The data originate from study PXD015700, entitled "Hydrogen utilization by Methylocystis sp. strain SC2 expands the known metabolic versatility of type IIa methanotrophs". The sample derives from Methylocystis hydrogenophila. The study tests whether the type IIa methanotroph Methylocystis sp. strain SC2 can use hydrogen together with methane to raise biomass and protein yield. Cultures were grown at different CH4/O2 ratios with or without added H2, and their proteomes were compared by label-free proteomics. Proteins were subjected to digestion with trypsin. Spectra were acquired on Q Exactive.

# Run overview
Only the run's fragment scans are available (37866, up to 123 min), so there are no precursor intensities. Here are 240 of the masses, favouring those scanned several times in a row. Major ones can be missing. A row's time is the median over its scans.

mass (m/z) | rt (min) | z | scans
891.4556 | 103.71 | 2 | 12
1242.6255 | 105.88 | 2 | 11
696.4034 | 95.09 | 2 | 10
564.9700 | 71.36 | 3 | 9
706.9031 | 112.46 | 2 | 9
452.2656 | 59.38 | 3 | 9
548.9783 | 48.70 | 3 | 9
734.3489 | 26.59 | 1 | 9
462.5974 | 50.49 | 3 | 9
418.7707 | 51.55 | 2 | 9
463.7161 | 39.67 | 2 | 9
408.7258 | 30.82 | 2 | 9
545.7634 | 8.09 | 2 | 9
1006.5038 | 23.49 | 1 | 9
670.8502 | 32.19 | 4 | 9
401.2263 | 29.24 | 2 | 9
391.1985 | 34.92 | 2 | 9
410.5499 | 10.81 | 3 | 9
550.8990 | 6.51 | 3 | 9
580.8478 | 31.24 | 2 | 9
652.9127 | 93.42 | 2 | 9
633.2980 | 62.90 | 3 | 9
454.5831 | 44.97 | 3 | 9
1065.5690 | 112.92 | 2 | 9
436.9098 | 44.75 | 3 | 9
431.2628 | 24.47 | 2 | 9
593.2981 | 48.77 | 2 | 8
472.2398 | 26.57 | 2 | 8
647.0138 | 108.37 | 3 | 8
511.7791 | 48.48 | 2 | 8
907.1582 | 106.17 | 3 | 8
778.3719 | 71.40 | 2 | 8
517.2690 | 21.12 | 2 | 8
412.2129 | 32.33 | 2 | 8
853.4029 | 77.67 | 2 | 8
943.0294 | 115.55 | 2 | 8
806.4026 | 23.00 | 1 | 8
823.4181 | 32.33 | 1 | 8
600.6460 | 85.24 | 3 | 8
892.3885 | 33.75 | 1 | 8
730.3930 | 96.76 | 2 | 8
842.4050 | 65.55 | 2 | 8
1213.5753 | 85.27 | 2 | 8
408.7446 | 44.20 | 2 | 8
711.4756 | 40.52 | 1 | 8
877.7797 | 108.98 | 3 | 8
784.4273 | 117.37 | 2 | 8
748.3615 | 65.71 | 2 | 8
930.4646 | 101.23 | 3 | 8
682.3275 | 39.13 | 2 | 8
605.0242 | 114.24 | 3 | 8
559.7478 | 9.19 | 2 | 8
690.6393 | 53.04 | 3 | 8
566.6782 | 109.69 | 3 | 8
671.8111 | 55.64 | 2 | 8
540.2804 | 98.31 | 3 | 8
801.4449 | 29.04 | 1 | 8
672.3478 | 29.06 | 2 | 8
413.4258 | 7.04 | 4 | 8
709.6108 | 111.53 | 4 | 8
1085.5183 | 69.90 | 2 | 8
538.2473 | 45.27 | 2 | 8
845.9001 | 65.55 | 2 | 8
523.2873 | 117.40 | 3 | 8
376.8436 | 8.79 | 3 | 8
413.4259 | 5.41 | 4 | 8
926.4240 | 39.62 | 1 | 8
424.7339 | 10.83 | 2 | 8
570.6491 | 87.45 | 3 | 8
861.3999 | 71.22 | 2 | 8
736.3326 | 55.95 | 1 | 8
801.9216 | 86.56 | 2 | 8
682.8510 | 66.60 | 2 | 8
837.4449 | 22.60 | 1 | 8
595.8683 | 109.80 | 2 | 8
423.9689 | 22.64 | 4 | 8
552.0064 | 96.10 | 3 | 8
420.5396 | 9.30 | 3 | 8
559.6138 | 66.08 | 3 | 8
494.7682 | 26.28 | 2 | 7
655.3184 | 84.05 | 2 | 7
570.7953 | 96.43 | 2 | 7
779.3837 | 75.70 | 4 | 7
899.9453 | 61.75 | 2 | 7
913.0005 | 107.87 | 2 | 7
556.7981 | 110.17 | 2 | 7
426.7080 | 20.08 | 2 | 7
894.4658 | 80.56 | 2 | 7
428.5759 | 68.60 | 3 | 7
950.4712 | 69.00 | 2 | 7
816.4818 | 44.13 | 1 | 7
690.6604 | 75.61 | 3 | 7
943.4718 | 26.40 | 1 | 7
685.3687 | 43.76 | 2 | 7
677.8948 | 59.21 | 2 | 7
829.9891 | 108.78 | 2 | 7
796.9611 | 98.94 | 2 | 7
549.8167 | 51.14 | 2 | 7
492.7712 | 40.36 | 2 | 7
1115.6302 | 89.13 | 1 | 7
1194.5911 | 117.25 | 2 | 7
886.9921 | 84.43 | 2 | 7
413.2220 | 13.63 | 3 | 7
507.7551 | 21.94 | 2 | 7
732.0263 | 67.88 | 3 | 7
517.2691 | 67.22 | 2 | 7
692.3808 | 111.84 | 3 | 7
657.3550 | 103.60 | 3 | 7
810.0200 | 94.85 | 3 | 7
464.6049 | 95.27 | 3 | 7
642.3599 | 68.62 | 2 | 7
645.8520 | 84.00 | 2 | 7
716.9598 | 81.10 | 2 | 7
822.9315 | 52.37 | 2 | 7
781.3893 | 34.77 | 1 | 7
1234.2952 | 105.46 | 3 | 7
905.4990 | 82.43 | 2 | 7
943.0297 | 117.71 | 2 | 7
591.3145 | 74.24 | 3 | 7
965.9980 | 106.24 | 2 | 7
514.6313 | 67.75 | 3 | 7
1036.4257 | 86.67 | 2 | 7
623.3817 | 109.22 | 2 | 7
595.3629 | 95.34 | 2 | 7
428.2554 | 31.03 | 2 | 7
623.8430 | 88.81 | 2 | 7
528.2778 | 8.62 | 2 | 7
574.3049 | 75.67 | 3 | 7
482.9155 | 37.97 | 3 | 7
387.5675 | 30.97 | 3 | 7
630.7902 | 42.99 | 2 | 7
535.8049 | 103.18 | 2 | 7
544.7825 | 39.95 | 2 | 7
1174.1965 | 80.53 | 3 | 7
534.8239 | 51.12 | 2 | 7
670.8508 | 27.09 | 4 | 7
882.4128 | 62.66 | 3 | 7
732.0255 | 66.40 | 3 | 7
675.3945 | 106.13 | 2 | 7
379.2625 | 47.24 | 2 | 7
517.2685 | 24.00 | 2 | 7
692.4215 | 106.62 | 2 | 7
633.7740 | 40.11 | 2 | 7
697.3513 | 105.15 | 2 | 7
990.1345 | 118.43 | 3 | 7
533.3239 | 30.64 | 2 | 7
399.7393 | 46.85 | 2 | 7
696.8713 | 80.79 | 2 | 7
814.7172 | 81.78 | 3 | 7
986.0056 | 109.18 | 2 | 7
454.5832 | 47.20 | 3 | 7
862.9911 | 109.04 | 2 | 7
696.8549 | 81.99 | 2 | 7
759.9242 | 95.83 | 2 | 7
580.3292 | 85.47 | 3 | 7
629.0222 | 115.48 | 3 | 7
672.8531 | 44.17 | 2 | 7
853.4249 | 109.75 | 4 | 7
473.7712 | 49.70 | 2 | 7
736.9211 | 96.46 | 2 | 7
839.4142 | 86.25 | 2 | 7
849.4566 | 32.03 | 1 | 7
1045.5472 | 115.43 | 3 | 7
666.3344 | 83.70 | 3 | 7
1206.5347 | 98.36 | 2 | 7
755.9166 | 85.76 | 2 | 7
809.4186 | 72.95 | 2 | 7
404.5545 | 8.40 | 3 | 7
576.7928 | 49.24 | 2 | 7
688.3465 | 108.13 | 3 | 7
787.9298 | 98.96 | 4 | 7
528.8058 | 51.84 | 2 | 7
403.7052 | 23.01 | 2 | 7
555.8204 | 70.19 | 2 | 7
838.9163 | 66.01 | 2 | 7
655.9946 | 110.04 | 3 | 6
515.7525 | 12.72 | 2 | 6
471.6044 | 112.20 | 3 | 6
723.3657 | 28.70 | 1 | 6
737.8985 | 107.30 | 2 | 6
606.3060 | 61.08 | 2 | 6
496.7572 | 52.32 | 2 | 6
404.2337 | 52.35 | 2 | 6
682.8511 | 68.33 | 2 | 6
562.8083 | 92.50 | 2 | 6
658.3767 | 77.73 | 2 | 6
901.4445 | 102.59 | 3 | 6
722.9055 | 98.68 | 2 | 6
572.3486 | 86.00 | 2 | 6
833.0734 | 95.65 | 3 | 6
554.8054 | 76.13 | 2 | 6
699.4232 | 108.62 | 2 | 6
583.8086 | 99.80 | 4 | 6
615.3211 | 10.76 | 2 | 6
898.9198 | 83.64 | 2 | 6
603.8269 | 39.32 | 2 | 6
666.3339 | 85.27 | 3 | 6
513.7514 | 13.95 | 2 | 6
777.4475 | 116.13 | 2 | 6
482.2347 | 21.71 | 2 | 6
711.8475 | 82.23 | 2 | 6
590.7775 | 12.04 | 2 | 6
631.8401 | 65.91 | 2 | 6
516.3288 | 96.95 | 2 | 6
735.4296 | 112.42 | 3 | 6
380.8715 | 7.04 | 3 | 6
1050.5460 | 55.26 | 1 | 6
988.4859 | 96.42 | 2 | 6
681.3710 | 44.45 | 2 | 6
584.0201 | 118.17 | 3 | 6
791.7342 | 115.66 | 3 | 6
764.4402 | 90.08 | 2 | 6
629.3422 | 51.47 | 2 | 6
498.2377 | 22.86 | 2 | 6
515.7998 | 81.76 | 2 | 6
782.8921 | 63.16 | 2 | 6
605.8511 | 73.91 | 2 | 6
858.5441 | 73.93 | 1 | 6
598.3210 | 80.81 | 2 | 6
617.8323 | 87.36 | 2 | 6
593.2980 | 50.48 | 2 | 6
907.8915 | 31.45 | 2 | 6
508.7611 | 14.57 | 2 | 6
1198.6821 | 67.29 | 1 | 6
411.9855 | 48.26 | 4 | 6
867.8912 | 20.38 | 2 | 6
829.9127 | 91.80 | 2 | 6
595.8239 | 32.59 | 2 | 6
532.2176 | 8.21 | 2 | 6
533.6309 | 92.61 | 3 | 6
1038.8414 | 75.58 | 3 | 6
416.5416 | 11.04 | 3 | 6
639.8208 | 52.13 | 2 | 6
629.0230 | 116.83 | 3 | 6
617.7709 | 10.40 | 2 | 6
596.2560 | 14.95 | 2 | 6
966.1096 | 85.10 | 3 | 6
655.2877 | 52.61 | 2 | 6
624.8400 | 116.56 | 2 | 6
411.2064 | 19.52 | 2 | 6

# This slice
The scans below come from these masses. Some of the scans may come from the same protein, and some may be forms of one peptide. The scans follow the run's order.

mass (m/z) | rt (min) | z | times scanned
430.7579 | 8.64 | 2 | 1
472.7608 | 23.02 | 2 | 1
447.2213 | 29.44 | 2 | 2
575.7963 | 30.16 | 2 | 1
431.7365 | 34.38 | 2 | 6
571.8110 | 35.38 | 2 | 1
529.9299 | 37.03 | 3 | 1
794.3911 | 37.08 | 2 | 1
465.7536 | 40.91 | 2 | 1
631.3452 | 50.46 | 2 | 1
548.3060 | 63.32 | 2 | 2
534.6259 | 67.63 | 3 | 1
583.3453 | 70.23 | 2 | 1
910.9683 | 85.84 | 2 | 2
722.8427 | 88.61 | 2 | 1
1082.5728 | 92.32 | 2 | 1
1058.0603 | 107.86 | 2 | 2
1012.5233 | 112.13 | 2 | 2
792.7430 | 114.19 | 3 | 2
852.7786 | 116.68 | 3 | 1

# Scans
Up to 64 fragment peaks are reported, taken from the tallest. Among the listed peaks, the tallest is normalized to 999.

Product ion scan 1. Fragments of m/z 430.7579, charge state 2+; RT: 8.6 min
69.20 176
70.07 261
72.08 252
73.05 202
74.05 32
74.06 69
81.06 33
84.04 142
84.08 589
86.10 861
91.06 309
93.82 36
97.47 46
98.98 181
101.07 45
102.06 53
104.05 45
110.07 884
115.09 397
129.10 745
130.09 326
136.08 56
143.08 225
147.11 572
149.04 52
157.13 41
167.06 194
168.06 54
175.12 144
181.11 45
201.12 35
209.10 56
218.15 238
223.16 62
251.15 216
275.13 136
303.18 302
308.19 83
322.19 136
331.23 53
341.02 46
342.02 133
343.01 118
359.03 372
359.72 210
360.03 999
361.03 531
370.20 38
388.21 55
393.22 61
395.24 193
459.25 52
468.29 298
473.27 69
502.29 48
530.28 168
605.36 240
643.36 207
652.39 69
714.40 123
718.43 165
Shortlist:
1) AALHHLAK [0.99]
Peak assignments:
Imm-H: 110.07
Imm-L/I: 86.10
y1-H2O: 129.10
Imm-K-NH3: 84.08
y1: 147.11
a2: 115.09
y1-NH3: 130.09
y5 2+: 303.18
y4: 468.29
y5: 605.36
y2: 218.15
b2: 143.08
internal LH: 251.15
y6 2+: 359.72
b6: 643.36
y7 2+: 395.24
b5: 530.28
y6: 718.43
b6 2+: 322.19
internal HH: 275.13
b7: 714.40
internal LH-CO: 223.16
b4: 393.22
internal LHH: 388.21
y3: 331.23
internal ALHH: 459.25
a5: 502.29
y2-NH3: 201.12

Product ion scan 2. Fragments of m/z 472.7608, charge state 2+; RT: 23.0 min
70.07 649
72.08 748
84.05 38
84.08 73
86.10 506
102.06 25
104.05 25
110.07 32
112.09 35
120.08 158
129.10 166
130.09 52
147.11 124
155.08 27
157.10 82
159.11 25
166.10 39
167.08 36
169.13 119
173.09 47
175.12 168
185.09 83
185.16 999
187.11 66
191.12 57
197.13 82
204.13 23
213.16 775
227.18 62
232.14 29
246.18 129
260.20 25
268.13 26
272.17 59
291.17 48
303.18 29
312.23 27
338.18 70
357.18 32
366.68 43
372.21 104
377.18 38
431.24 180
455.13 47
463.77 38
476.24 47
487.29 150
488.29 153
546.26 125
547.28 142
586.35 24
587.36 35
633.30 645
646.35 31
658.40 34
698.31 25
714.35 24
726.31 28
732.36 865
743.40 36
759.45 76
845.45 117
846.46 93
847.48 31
Shortlist:
1) VLVSDQAGR [0.99]
Peak assignments:
a2: 185.16
y7: 732.36
b2: 213.16
Imm-V: 72.08
y6: 633.30
Imm-L/I: 86.10
y4: 431.24
y1: 175.12
y5: 546.26
y8: 845.45
internal VS: 187.11
y7 2+: 366.68
Imm-Q-NH3: 84.05
Imm-R-NH3: 112.09
y3: 303.18
y2: 232.14
b3: 312.23
internal VS-CO: 159.11
y7-H2O: 714.35

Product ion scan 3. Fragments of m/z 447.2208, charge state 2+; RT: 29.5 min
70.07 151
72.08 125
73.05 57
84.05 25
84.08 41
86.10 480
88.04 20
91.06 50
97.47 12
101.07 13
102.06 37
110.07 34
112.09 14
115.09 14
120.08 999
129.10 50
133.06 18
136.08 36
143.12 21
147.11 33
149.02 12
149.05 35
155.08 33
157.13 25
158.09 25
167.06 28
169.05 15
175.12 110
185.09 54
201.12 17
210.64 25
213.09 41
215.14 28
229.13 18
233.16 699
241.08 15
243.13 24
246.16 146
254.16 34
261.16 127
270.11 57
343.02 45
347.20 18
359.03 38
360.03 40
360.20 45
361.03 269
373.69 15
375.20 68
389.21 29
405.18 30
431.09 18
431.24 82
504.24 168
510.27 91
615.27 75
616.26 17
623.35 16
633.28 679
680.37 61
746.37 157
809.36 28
Shortlist:
1) FIDQEGGK [0.90]
Peak assignments:
Imm-F: 120.08
a2: 233.16
b5: 633.28
Imm-L/I: 86.10
b4: 504.24
y7: 746.37
b2: 261.16
b5-H2O: 615.27
y1-H2O: 129.10
Imm-K-NH3: 84.08
Imm-E: 102.06
y1: 147.11
Imm-E-H2O: 84.05
Imm-D: 88.04
b5-NH3: 616.26
y7 2+: 373.69
Imm-Q: 101.07

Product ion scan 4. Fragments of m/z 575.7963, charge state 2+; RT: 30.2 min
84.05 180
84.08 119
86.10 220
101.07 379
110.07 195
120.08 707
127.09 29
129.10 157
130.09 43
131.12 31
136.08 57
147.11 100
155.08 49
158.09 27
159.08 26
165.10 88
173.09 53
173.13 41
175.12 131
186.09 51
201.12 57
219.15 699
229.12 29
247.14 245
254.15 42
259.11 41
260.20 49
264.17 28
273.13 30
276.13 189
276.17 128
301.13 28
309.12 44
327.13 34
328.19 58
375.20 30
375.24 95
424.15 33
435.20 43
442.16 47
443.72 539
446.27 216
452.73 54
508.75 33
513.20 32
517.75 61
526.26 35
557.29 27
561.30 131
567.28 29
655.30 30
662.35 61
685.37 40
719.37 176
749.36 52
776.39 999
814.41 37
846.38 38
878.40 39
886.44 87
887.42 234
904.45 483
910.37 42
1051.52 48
Shortlist:
1) VFQGGTDAVTR [0.99]
Peak assignments:
y8: 776.39
Imm-F: 120.08
a2: 219.15
y9-H2O 2+: 443.72
y9: 904.45
Imm-Q: 101.07
b2: 247.14
y9-NH3: 887.42
y4: 446.27
internal FQ: 276.13
Imm-Q-NH3: 84.05
y7: 719.37
y1: 175.12
y5: 561.30
y2: 276.17
y9-H2O: 886.44
y6: 662.35
y10-NH3 2+: 517.75
internal VT: 201.12
y9 2+: 452.73
internal QG: 186.09
y10: 1051.52
internal VT-CO: 173.13
y10 2+: 526.26
b3: 375.20
y1-NH3: 158.09
internal GT: 159.08

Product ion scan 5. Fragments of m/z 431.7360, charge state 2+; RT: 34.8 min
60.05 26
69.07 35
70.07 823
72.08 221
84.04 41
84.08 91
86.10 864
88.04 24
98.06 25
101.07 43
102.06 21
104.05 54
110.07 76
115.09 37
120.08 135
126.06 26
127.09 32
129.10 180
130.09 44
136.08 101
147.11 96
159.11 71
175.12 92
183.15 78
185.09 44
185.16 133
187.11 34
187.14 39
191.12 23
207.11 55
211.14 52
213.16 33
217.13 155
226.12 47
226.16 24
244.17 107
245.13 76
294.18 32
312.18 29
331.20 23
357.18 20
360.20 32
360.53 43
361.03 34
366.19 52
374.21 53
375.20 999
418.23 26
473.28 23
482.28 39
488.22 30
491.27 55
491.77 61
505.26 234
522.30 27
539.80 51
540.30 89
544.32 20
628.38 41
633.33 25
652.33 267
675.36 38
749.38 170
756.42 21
Shortlist: no reliable match

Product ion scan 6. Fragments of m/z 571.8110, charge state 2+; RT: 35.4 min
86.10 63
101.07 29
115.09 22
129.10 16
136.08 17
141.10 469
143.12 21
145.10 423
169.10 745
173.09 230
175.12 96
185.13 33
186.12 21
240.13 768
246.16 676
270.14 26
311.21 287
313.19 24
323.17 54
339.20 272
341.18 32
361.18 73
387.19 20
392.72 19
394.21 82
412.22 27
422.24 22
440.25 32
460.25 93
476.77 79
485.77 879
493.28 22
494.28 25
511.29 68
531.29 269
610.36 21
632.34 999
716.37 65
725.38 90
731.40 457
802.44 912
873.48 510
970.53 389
Shortlist:
1) TAPAAVTAVDAR [0.99]
Peak assignments:
y6: 632.34
y8: 802.44
y10 2+: 485.77
internal APA: 240.13
internal AP: 169.10
y2: 246.16
y9: 873.48
internal AP-CO: 141.10
y7: 731.40
a2: 145.10
y10: 970.53
internal PAAV: 339.20
y5: 531.29
b2: 173.09
y1: 175.12
y4: 460.25
b5-H2O: 394.21
y10-H2O 2+: 476.77
y3: 361.18
b6: 511.29
b4-H2O: 323.17
b4: 341.18
internal PAAVT: 440.25
b5: 412.22
b3: 270.14
a4: 313.19
b6-H2O: 493.28
internal TAVD: 387.19
y8-H2O 2+: 392.72

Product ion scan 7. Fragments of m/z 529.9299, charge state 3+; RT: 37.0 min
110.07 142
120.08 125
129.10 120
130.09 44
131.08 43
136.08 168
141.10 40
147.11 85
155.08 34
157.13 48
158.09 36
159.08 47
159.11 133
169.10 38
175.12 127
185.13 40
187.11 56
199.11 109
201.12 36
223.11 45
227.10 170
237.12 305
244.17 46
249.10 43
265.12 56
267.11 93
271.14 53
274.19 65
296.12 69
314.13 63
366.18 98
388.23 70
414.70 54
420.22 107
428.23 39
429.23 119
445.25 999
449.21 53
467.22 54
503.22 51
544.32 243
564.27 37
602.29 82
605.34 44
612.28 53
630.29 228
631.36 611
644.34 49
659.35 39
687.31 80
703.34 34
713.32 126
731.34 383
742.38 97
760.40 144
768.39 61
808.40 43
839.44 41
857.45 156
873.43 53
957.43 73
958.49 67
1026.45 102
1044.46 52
Shortlist:
1) TYEHVTPESVGNVR [0.99]
Peak assignments:
y4: 445.25
y6: 631.36
b6: 731.34
a2: 237.12
y5: 544.32
b5: 630.29
internal PE: 227.10
Imm-Y: 136.08
y8: 857.45
y7: 760.40
Imm-H: 110.07
internal SV-CO: 159.11
y1: 175.12
b6-H2O: 713.32
y8 2+: 429.23
internal TP: 199.11
y8-H2O 2+: 420.22
b9-H2O: 1026.45
b6 2+: 366.18
y7-H2O: 742.38
internal EH: 267.11
a5: 602.29
b8: 957.43
y3: 388.23
internal PES-H2O: 296.12
y9: 958.49
y2: 274.19
internal PES: 314.13
b2: 265.12
internal SV: 187.11
internal EHVT: 467.22
b7 2+: 414.70
internal VGN: 271.14
b5-H2O: 612.28
b9: 1044.46
internal EH-H2O: 249.10
y8-H2O: 839.44
y4-NH3: 428.23
internal SV-H2O: 169.10
internal VT: 201.12
y1-NH3: 158.09
a6: 703.34

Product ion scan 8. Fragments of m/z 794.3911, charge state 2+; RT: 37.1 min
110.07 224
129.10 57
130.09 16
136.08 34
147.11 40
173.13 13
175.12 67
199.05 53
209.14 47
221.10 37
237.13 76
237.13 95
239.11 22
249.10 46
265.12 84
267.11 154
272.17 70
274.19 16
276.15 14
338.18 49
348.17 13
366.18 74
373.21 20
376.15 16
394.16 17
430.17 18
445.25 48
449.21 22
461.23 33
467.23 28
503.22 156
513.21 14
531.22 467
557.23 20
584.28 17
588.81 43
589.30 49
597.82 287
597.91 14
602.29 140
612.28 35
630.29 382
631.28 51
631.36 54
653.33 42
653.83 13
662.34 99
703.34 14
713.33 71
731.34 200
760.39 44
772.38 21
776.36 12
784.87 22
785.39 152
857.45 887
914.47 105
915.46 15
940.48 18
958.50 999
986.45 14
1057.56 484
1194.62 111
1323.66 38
Same neutral mass as scan 7, at another charge and at about the same time. The peaks in common include scan 7's b6, y1, y2, y4, y6, y7, y8 and y9.
Shortlist:
1) TYEHVTPESVGNVR [0.99]
Peak assignments:
y9: 958.50
y8: 857.45
y10: 1057.56
b4: 531.22
b5: 630.29
y11 2+: 597.82
Imm-H: 110.07
b6: 731.34
a4: 503.22
internal EH: 267.11
parent-H2O 2+: 785.39
a5: 602.29
y11: 1194.62
y12 2+: 662.34
internal HV: 237.13
b2: 265.12
a2: 237.13
internal EHV: 366.18
b6-H2O: 713.33
y1: 175.12
y6: 631.36
internal HVT: 338.18
y11-NH3 2+: 589.30
y4: 445.25
internal HV-CO: 209.14
internal EH-H2O: 249.10
y7: 760.39
y11-H2O 2+: 588.81
y12-H2O 2+: 653.33
y12: 1323.66
b5-H2O: 612.28
Imm-Y: 136.08
internal EHVT: 467.23
internal EH-CO: 239.11
y9-H2O: 940.48
internal YEH: 430.17
b3: 394.16
y2: 274.19
b3-H2O: 376.15
a6: 703.34
b4-H2O: 513.21
y12-NH3 2+: 653.83
internal EHV-H2O: 348.17

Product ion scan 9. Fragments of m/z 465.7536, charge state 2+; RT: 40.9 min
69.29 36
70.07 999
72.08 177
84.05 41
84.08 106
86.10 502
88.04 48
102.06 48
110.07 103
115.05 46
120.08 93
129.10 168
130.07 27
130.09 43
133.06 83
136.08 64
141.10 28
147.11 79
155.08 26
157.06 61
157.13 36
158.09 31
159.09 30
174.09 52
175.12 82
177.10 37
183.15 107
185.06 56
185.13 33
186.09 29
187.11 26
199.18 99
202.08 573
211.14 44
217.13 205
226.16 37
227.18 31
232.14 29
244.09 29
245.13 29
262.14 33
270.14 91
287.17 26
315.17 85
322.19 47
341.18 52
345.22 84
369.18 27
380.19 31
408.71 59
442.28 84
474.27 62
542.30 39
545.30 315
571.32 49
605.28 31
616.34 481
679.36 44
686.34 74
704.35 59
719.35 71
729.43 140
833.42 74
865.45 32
Shortlist:
1) SNIAAELGR [0.99]
Peak assignments:
b2: 202.08
Imm-L/I: 86.10
y6: 616.34
y5: 545.30
y7: 729.43
b3: 315.17
y3: 345.22
y1: 175.12
y4: 474.27
b2-NH3: 185.06
a2: 174.09
Imm-E: 102.06
Imm-E-H2O: 84.05
y1-NH3: 158.09
y2: 232.14
b4-NH3: 369.18
a3: 287.17

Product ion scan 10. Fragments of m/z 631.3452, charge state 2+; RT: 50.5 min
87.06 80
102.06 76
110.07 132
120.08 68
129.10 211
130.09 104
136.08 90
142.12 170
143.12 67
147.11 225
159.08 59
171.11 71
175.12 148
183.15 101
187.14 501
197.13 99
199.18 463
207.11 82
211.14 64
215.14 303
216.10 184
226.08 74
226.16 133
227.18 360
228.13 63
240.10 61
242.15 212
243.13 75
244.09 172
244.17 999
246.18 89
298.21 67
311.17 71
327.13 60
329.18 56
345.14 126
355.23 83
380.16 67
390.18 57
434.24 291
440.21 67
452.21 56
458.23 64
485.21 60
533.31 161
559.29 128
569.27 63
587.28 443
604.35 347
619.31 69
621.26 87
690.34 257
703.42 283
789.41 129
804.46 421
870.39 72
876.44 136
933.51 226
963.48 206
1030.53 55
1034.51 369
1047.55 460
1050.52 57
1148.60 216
Shortlist:
1) ITNETVAVGMVK [0.99]
Peak assignments:
a2: 187.14
y10: 1047.55
y8: 804.46
y6: 604.35
b2: 215.14
y4: 434.24
y7: 703.42
y9: 933.51
y1: 147.11
y11: 1148.60
y1-H2O: 129.10
y5: 533.31
internal TNE: 345.14
y1-NH3: 130.09
b2-H2O: 197.13
y2: 246.18
Imm-N: 87.06
Imm-E: 102.06
b3-H2O: 311.17
b4-H2O: 440.21
internal AVG: 228.13
b3: 329.18
y10-NH3: 1030.53

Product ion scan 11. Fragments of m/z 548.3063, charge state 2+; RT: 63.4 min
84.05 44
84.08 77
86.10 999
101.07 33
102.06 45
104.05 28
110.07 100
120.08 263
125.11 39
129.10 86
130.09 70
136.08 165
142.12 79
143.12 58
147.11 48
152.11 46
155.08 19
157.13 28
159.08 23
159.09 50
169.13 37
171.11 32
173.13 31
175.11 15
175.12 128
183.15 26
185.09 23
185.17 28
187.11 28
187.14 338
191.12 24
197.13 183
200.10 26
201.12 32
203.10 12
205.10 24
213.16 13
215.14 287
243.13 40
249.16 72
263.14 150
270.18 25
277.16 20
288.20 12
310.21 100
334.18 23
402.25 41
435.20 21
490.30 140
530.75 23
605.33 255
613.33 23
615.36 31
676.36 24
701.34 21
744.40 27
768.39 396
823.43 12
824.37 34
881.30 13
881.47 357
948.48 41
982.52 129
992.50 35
Shortlist:
1) LTLYDTTLR [0.99]
Peak assignments:
Imm-L/I: 86.10
y6: 768.39
y7: 881.47
a2: 187.14
b2: 215.14
y5: 605.33
b2-H2O: 197.13
Imm-Y: 136.08
y4: 490.30
y8: 982.52
y1: 175.12
b3-H2O: 310.21
internal LY-CO: 249.16
internal TT-H2O: 185.09
internal LY: 277.16
internal TT-CO: 175.11
y2: 288.20
internal TT: 203.10

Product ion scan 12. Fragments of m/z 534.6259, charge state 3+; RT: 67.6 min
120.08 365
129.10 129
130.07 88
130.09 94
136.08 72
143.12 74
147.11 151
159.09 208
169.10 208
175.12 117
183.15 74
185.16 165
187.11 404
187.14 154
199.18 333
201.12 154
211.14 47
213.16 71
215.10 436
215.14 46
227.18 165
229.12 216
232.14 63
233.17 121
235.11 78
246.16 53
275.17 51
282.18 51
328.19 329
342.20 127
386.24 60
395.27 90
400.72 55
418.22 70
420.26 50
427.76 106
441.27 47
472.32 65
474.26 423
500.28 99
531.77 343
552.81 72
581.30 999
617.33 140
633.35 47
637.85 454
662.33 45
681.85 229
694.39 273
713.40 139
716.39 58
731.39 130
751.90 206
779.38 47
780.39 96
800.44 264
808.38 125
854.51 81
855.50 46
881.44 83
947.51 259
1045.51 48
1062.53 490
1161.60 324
Shortlist:
1) VDLIVDFSGRPQGAK [0.99]
Peak assignments:
y11 2+: 581.30
y10: 1062.53
y12 2+: 637.85
b2: 215.10
y9 2+: 474.26
a2: 187.11
Imm-F: 120.08
y10 2+: 531.77
internal LI-CO: 199.18
b3: 328.19
y11: 1161.60
y13 2+: 694.39
y8: 800.44
y9: 947.51
internal DL: 229.12
y14 2+: 751.90
internal LI: 227.18
internal IV-CO: 185.16
y2-NH3: 201.12
y1: 147.11
y7: 713.40
y1-H2O: 129.10
internal DLI: 342.20
y5: 500.28
y1-NH3: 130.09
internal FS: 235.11
internal IV: 213.16
y8 2+: 400.72
y3: 275.17
y10-NH3: 1045.51
b4: 441.27

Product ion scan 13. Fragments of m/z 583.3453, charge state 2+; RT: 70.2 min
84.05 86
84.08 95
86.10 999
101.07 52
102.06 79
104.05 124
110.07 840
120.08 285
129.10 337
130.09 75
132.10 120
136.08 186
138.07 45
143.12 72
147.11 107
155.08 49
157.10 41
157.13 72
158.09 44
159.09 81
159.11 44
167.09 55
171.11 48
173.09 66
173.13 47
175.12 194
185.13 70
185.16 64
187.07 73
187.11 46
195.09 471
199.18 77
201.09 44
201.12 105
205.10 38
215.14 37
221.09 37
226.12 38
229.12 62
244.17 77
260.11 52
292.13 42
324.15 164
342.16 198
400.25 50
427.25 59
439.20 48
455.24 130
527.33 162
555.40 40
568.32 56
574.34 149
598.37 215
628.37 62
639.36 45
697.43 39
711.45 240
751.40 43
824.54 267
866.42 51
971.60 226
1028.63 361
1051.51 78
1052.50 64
Shortlist:
1) HGFLLAPALAR [0.99]
Peak assignments:
Imm-L/I: 86.10
Imm-H: 110.07
b2: 195.09
y10: 1028.63
Imm-F: 120.08
y8: 824.54
y7: 711.45
y9: 971.60
y6: 598.37
b3: 342.16
y1: 175.12
b3-H2O: 324.15
y5: 527.33
parent-H2O 2+: 574.34
b4: 455.24
internal LA-CO: 157.13
internal LA: 185.13
a4: 427.25
b5: 568.32
a2: 167.09
b6: 639.36
y1-NH3: 158.09
internal GF: 205.10

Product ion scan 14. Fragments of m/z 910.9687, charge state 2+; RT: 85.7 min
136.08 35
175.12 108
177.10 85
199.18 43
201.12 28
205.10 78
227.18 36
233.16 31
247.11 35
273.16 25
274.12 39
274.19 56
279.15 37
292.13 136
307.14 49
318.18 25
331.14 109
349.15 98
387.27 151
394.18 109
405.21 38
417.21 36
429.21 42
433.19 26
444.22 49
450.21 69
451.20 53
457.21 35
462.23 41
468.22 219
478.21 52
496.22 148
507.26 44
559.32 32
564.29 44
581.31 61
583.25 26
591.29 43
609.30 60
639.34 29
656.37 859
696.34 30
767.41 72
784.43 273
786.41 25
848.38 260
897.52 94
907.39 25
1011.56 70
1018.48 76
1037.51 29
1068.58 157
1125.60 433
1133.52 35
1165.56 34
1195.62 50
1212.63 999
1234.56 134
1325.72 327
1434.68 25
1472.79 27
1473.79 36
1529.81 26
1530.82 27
Shortlist:
1) GFSGFISGGNIQPGDIVR [0.99]
Peak assignments:
y12: 1212.63
y6: 656.37
y11: 1125.60
y13: 1325.72
y7: 784.43
a5: 468.22
y10: 1068.58
y3: 387.27
b5: 496.22
b3: 292.13
b4-H2O: 331.14
y1: 175.12
b4: 349.15
y8: 897.52
a2: 177.10
b2: 205.10
y7-NH3: 767.41
y9: 1011.56
a6: 581.31
b6: 609.30
y2: 274.19
b5-H2O: 478.21
y12-NH3: 1195.62
b6-H2O: 591.29
b3-H2O: 274.12
internal SGFI: 405.21
y14 iso1: 1473.79
b12: 1165.56
y5: 559.32
b7: 696.34
b11: 1037.51
y6-NH3: 639.34
internal IS: 201.12
y15 iso1: 1530.82
y14: 1472.79
y15: 1529.81
internal GFI: 318.18
b10-NH3: 907.39

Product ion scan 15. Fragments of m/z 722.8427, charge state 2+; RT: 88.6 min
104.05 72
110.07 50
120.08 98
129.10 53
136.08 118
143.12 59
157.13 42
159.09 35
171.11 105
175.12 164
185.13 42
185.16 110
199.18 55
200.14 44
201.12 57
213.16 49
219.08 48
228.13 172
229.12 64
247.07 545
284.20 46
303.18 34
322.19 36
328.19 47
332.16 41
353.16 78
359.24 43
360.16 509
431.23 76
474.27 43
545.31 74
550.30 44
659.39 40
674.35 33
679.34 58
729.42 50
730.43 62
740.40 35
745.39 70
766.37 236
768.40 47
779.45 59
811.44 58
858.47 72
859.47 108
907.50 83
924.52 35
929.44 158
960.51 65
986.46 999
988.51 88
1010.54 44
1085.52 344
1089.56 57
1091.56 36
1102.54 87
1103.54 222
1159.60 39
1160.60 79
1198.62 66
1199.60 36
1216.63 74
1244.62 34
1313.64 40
Shortlist:
1) MDLVGYSEEVFR [0.99]
Peak assignments:
y8: 986.46
b2: 247.07
b3: 360.16
y9: 1085.52
y6: 766.37
y1: 175.12
y7: 929.44
Imm-Y: 136.08
internal LV-CO: 185.16
Imm-F: 120.08
Imm-M: 104.05
y10: 1198.62
internal DL: 229.12
y5: 679.34
internal DL-CO: 201.12
internal LV: 213.16
a2: 219.08
internal DLV: 328.19
y4: 550.30
a3: 332.16
y11: 1313.64
y2: 322.19

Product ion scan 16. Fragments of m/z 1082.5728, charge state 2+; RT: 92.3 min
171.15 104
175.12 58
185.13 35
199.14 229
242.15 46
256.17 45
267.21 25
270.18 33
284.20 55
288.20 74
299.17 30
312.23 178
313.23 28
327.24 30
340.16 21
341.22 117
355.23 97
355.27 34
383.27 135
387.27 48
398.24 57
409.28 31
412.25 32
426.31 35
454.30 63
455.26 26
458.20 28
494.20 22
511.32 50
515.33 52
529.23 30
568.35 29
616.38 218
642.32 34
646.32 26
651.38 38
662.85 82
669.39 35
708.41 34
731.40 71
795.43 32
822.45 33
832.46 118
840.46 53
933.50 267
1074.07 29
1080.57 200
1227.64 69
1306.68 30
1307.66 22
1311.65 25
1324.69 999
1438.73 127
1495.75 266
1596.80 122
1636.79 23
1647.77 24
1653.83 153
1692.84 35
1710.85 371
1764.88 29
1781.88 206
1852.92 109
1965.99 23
Shortlist:
1) VVIAAGGTGNPFFTTDTGAVLR [0.99]
Peak assignments:
y12: 1324.69
y17: 1710.85
y9: 933.50
y14: 1495.75
b2: 199.14
y6: 616.38
y18: 1781.88
y10: 1080.57
b3: 312.23
y16: 1653.83
b4: 383.27
y13: 1438.73
y15: 1596.80
y8: 832.46
internal GAVL: 341.22
y19: 1852.92
a2: 171.15
internal VIAA: 355.23
y12 2+: 662.85
y2: 288.20
y7: 731.40
y11: 1227.64
b5: 454.30
y1: 175.12
internal VIA: 284.20
b10: 840.46
y5: 515.33
b6: 511.32
y3: 387.27
internal IAA: 256.17
b8-H2O: 651.38
y17-H2O: 1692.84
internal IA: 185.13
a5: 426.31
b8: 669.39
a4: 355.27
b9-H2O: 708.41
b10-H2O: 822.45
y12-H2O: 1306.68
b7: 568.35
y20: 1965.99
y16-NH3: 1636.79
y12-NH3: 1307.66

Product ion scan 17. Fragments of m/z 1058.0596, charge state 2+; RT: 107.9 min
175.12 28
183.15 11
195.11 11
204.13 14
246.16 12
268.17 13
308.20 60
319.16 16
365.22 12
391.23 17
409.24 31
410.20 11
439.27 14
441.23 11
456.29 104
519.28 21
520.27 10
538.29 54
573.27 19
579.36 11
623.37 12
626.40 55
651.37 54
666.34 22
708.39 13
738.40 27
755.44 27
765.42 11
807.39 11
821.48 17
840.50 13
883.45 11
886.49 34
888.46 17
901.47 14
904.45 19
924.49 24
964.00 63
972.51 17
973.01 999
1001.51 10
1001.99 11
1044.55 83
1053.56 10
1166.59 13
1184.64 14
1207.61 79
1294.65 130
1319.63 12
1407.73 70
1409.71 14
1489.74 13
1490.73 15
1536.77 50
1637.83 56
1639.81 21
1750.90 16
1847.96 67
Shortlist:
1) VAPPLTELSYASMEGLPLAR [0.99]
Peak assignments:
y18 2+: 973.01
y12: 1294.65
y4: 456.29
y10: 1044.55
y11: 1207.61
y13: 1407.73
y17: 1847.96
y18-H2O 2+: 964.00
internal PPL: 308.20
y15: 1637.83
y6: 626.40
internal PPLTE: 538.29
internal PPLTEL: 651.37
y14: 1536.77
y8: 886.49
internal PPLT: 409.24
y1: 175.12
y7: 755.44
y17 2+: 924.49
b8: 821.48
y16: 1750.90
b14 iso1: 1490.73
y4-NH3: 439.27
b14: 1489.74
b3: 268.17
b7: 708.39
y2: 246.16
b4: 365.22
internal PP: 195.11
b10-H2O: 1053.56

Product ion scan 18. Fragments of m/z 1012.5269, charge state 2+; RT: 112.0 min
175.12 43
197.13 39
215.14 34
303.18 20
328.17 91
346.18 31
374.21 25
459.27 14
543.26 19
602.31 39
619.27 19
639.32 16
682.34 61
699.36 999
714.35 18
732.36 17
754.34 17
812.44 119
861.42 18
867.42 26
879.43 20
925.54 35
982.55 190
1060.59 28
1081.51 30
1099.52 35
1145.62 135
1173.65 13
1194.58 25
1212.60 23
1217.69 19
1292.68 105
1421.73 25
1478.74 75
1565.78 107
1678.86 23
Shortlist:
1) LTMLSGEFYGLIPPMAQR [0.90]
Peak assignments:
y6: 699.36
y9: 982.55
y10: 1145.62
y7: 812.44
y14: 1565.78
y11: 1292.68
b3-H2O: 328.17
y13: 1478.74
y6-NH3: 682.34
y1: 175.12
y5: 602.31
b2-H2O: 197.13
b10: 1099.52
y8: 925.54
b2: 215.14
b3: 346.18
b10-H2O: 1081.51
b11-H2O: 1194.58
y12: 1421.73
y3: 374.21
b11: 1212.60
y15: 1678.86
y2: 303.18
b8: 879.43
b8-H2O: 861.42
b7-H2O: 714.35
b7: 732.36
b4: 459.27

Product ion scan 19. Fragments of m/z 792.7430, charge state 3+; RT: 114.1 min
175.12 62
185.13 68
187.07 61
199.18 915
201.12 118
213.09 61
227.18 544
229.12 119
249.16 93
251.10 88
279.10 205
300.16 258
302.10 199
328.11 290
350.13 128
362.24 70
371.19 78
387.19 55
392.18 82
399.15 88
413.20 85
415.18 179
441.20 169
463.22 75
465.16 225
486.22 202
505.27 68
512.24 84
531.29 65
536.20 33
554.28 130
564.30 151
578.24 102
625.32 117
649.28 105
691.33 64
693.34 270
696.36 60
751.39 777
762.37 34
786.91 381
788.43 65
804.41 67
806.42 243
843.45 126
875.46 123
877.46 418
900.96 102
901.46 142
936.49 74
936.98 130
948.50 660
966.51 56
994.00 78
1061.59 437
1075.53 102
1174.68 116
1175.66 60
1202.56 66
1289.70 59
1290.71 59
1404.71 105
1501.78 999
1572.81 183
Shortlist:
1) LLYDADLAPDDIIAALESDSKK [0.99]
Peak assignments:
y14: 1501.78
a2: 199.18
y14 2+: 751.39
y9: 948.50
b2: 227.18
y10: 1061.59
y8: 877.46
y15 2+: 786.91
internal PDD: 328.11
y6: 693.34
internal ADL: 300.16
y7: 806.42
internal YDAD: 465.16
internal YD: 279.10
internal DAD: 302.10
y15: 1572.81
internal DADL: 415.18
internal PDDI: 441.20
y5: 564.30
y17 2+ iso1: 901.46
internal PDDII: 554.28
y18 2+ iso1: 936.98
internal YDA: 350.13
y16 2+: 843.45
b8: 875.46
internal DL: 229.12
internal DL-CO: 201.12
internal PDDIIA: 625.32
y11: 1174.68
y13: 1404.71
y20 2+: 1075.53
y17 2+: 900.96
internal APDD: 399.15
internal YD-CO: 251.10
internal LYD: 392.18
y19 2+: 994.00
internal ADLA: 371.19
internal LYDA: 463.22
y18 2+: 936.49
y3: 362.24
internal LA: 185.13
b4: 505.27
b7: 804.41
b11: 1202.56
b6: 691.33
internal PD: 213.09
internal DA: 187.07
y12 iso1: 1290.71
y12: 1289.70

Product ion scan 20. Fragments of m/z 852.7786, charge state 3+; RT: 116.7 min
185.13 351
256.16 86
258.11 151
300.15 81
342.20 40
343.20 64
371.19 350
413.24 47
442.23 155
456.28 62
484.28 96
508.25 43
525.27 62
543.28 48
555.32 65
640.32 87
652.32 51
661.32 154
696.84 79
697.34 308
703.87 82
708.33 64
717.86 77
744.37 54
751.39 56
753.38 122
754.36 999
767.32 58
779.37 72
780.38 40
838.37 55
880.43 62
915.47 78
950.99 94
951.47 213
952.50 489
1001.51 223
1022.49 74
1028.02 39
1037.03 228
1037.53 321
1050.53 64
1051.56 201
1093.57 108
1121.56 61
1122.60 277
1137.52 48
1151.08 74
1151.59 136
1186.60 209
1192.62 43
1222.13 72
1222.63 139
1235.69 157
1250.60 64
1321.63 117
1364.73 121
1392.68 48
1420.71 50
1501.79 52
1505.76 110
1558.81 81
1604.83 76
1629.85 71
Shortlist: unknown

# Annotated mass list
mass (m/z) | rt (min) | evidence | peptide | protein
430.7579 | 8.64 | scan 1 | AALHHLAK | pyrH
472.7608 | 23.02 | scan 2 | VLVSDQAGR | Citramalate synthase (A0ABX6EFU2)
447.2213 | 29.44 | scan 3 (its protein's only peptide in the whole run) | FIDQEGGK | Glycoside hydrolase family 3 protein (A0ABX6EGD2) (rests on one peptide)
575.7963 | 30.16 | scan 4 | VFQGGTDAVTR | Citramalate synthase (A0ABX6EFU2)
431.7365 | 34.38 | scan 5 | unlabelled | -
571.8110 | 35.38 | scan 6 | TAPAAVTAVDAR | cysN
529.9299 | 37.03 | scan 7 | TYEHVTPESVGNVR | Citramalate synthase (A0ABX6EFU2)
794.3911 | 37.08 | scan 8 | TYEHVTPESVGNVR | Citramalate synthase (A0ABX6EFU2)
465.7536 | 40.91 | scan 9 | SNIAAELGR | Citramalate synthase (A0ABX6EFU2)
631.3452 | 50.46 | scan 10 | ITNETVAVGMVK | cysN
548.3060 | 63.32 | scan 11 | LTLYDTTLR | Citramalate synthase (A0ABX6EFU2)
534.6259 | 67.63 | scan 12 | VDLIVDFSGRPQGAK | Multicopper oxidase CueO (A0A3G8M578)
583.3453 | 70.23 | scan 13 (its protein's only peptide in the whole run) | HGFLLAPALAR | thiO (rests on one peptide)
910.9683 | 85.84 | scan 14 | GFSGFISGGNIQPGDIVR | cysN
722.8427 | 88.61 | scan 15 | MDLVGYSEEVFR | cysN
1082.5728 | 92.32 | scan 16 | VVIAAGGTGNPFFTTDTGAVLR | pyrH
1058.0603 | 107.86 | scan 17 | VAPPLTELSYASMEGLPLAR | a variant or close relative of cysN
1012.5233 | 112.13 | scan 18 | LTMLSGEFYGLIPPMAQR | Multicopper oxidase CueO (A0A3G8M578)
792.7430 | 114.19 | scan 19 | LLYDADLAPDDIIAALESDSKK | cysN
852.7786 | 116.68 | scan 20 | unlabelled | -

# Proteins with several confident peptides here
- Scans 1 and 16: 2 peptides of Uridylate kinase (pyrH, A0ABX6EH53, Methylocystis rosea). These scans cover residues 122-129 and 132-153 of its 242 residues.
- Scans 2, 4, 7, 8, 9 and 11: 5 peptides of Citramalate synthase (F7D13_02475, A0ABX6EFU2, Methylocystis rosea). These scans cover residues 10-18, 321-334, 336-353 and 481-491 of its 545 residues.
- Scans 6, 10, 14, 15, 17 and 19: 6 peptides of Sulfate adenylyltransferase subunit 1 (cysN, A0A3G8M5G0, Methylocystis rosea) or of its close relatives.
- Scans 12 and 18: 2 peptides of Multicopper oxidase CueO (EHO51_10665, A0A3G8M578, Methylocystis rosea). These scans cover residues 298-330 of its 564 residues.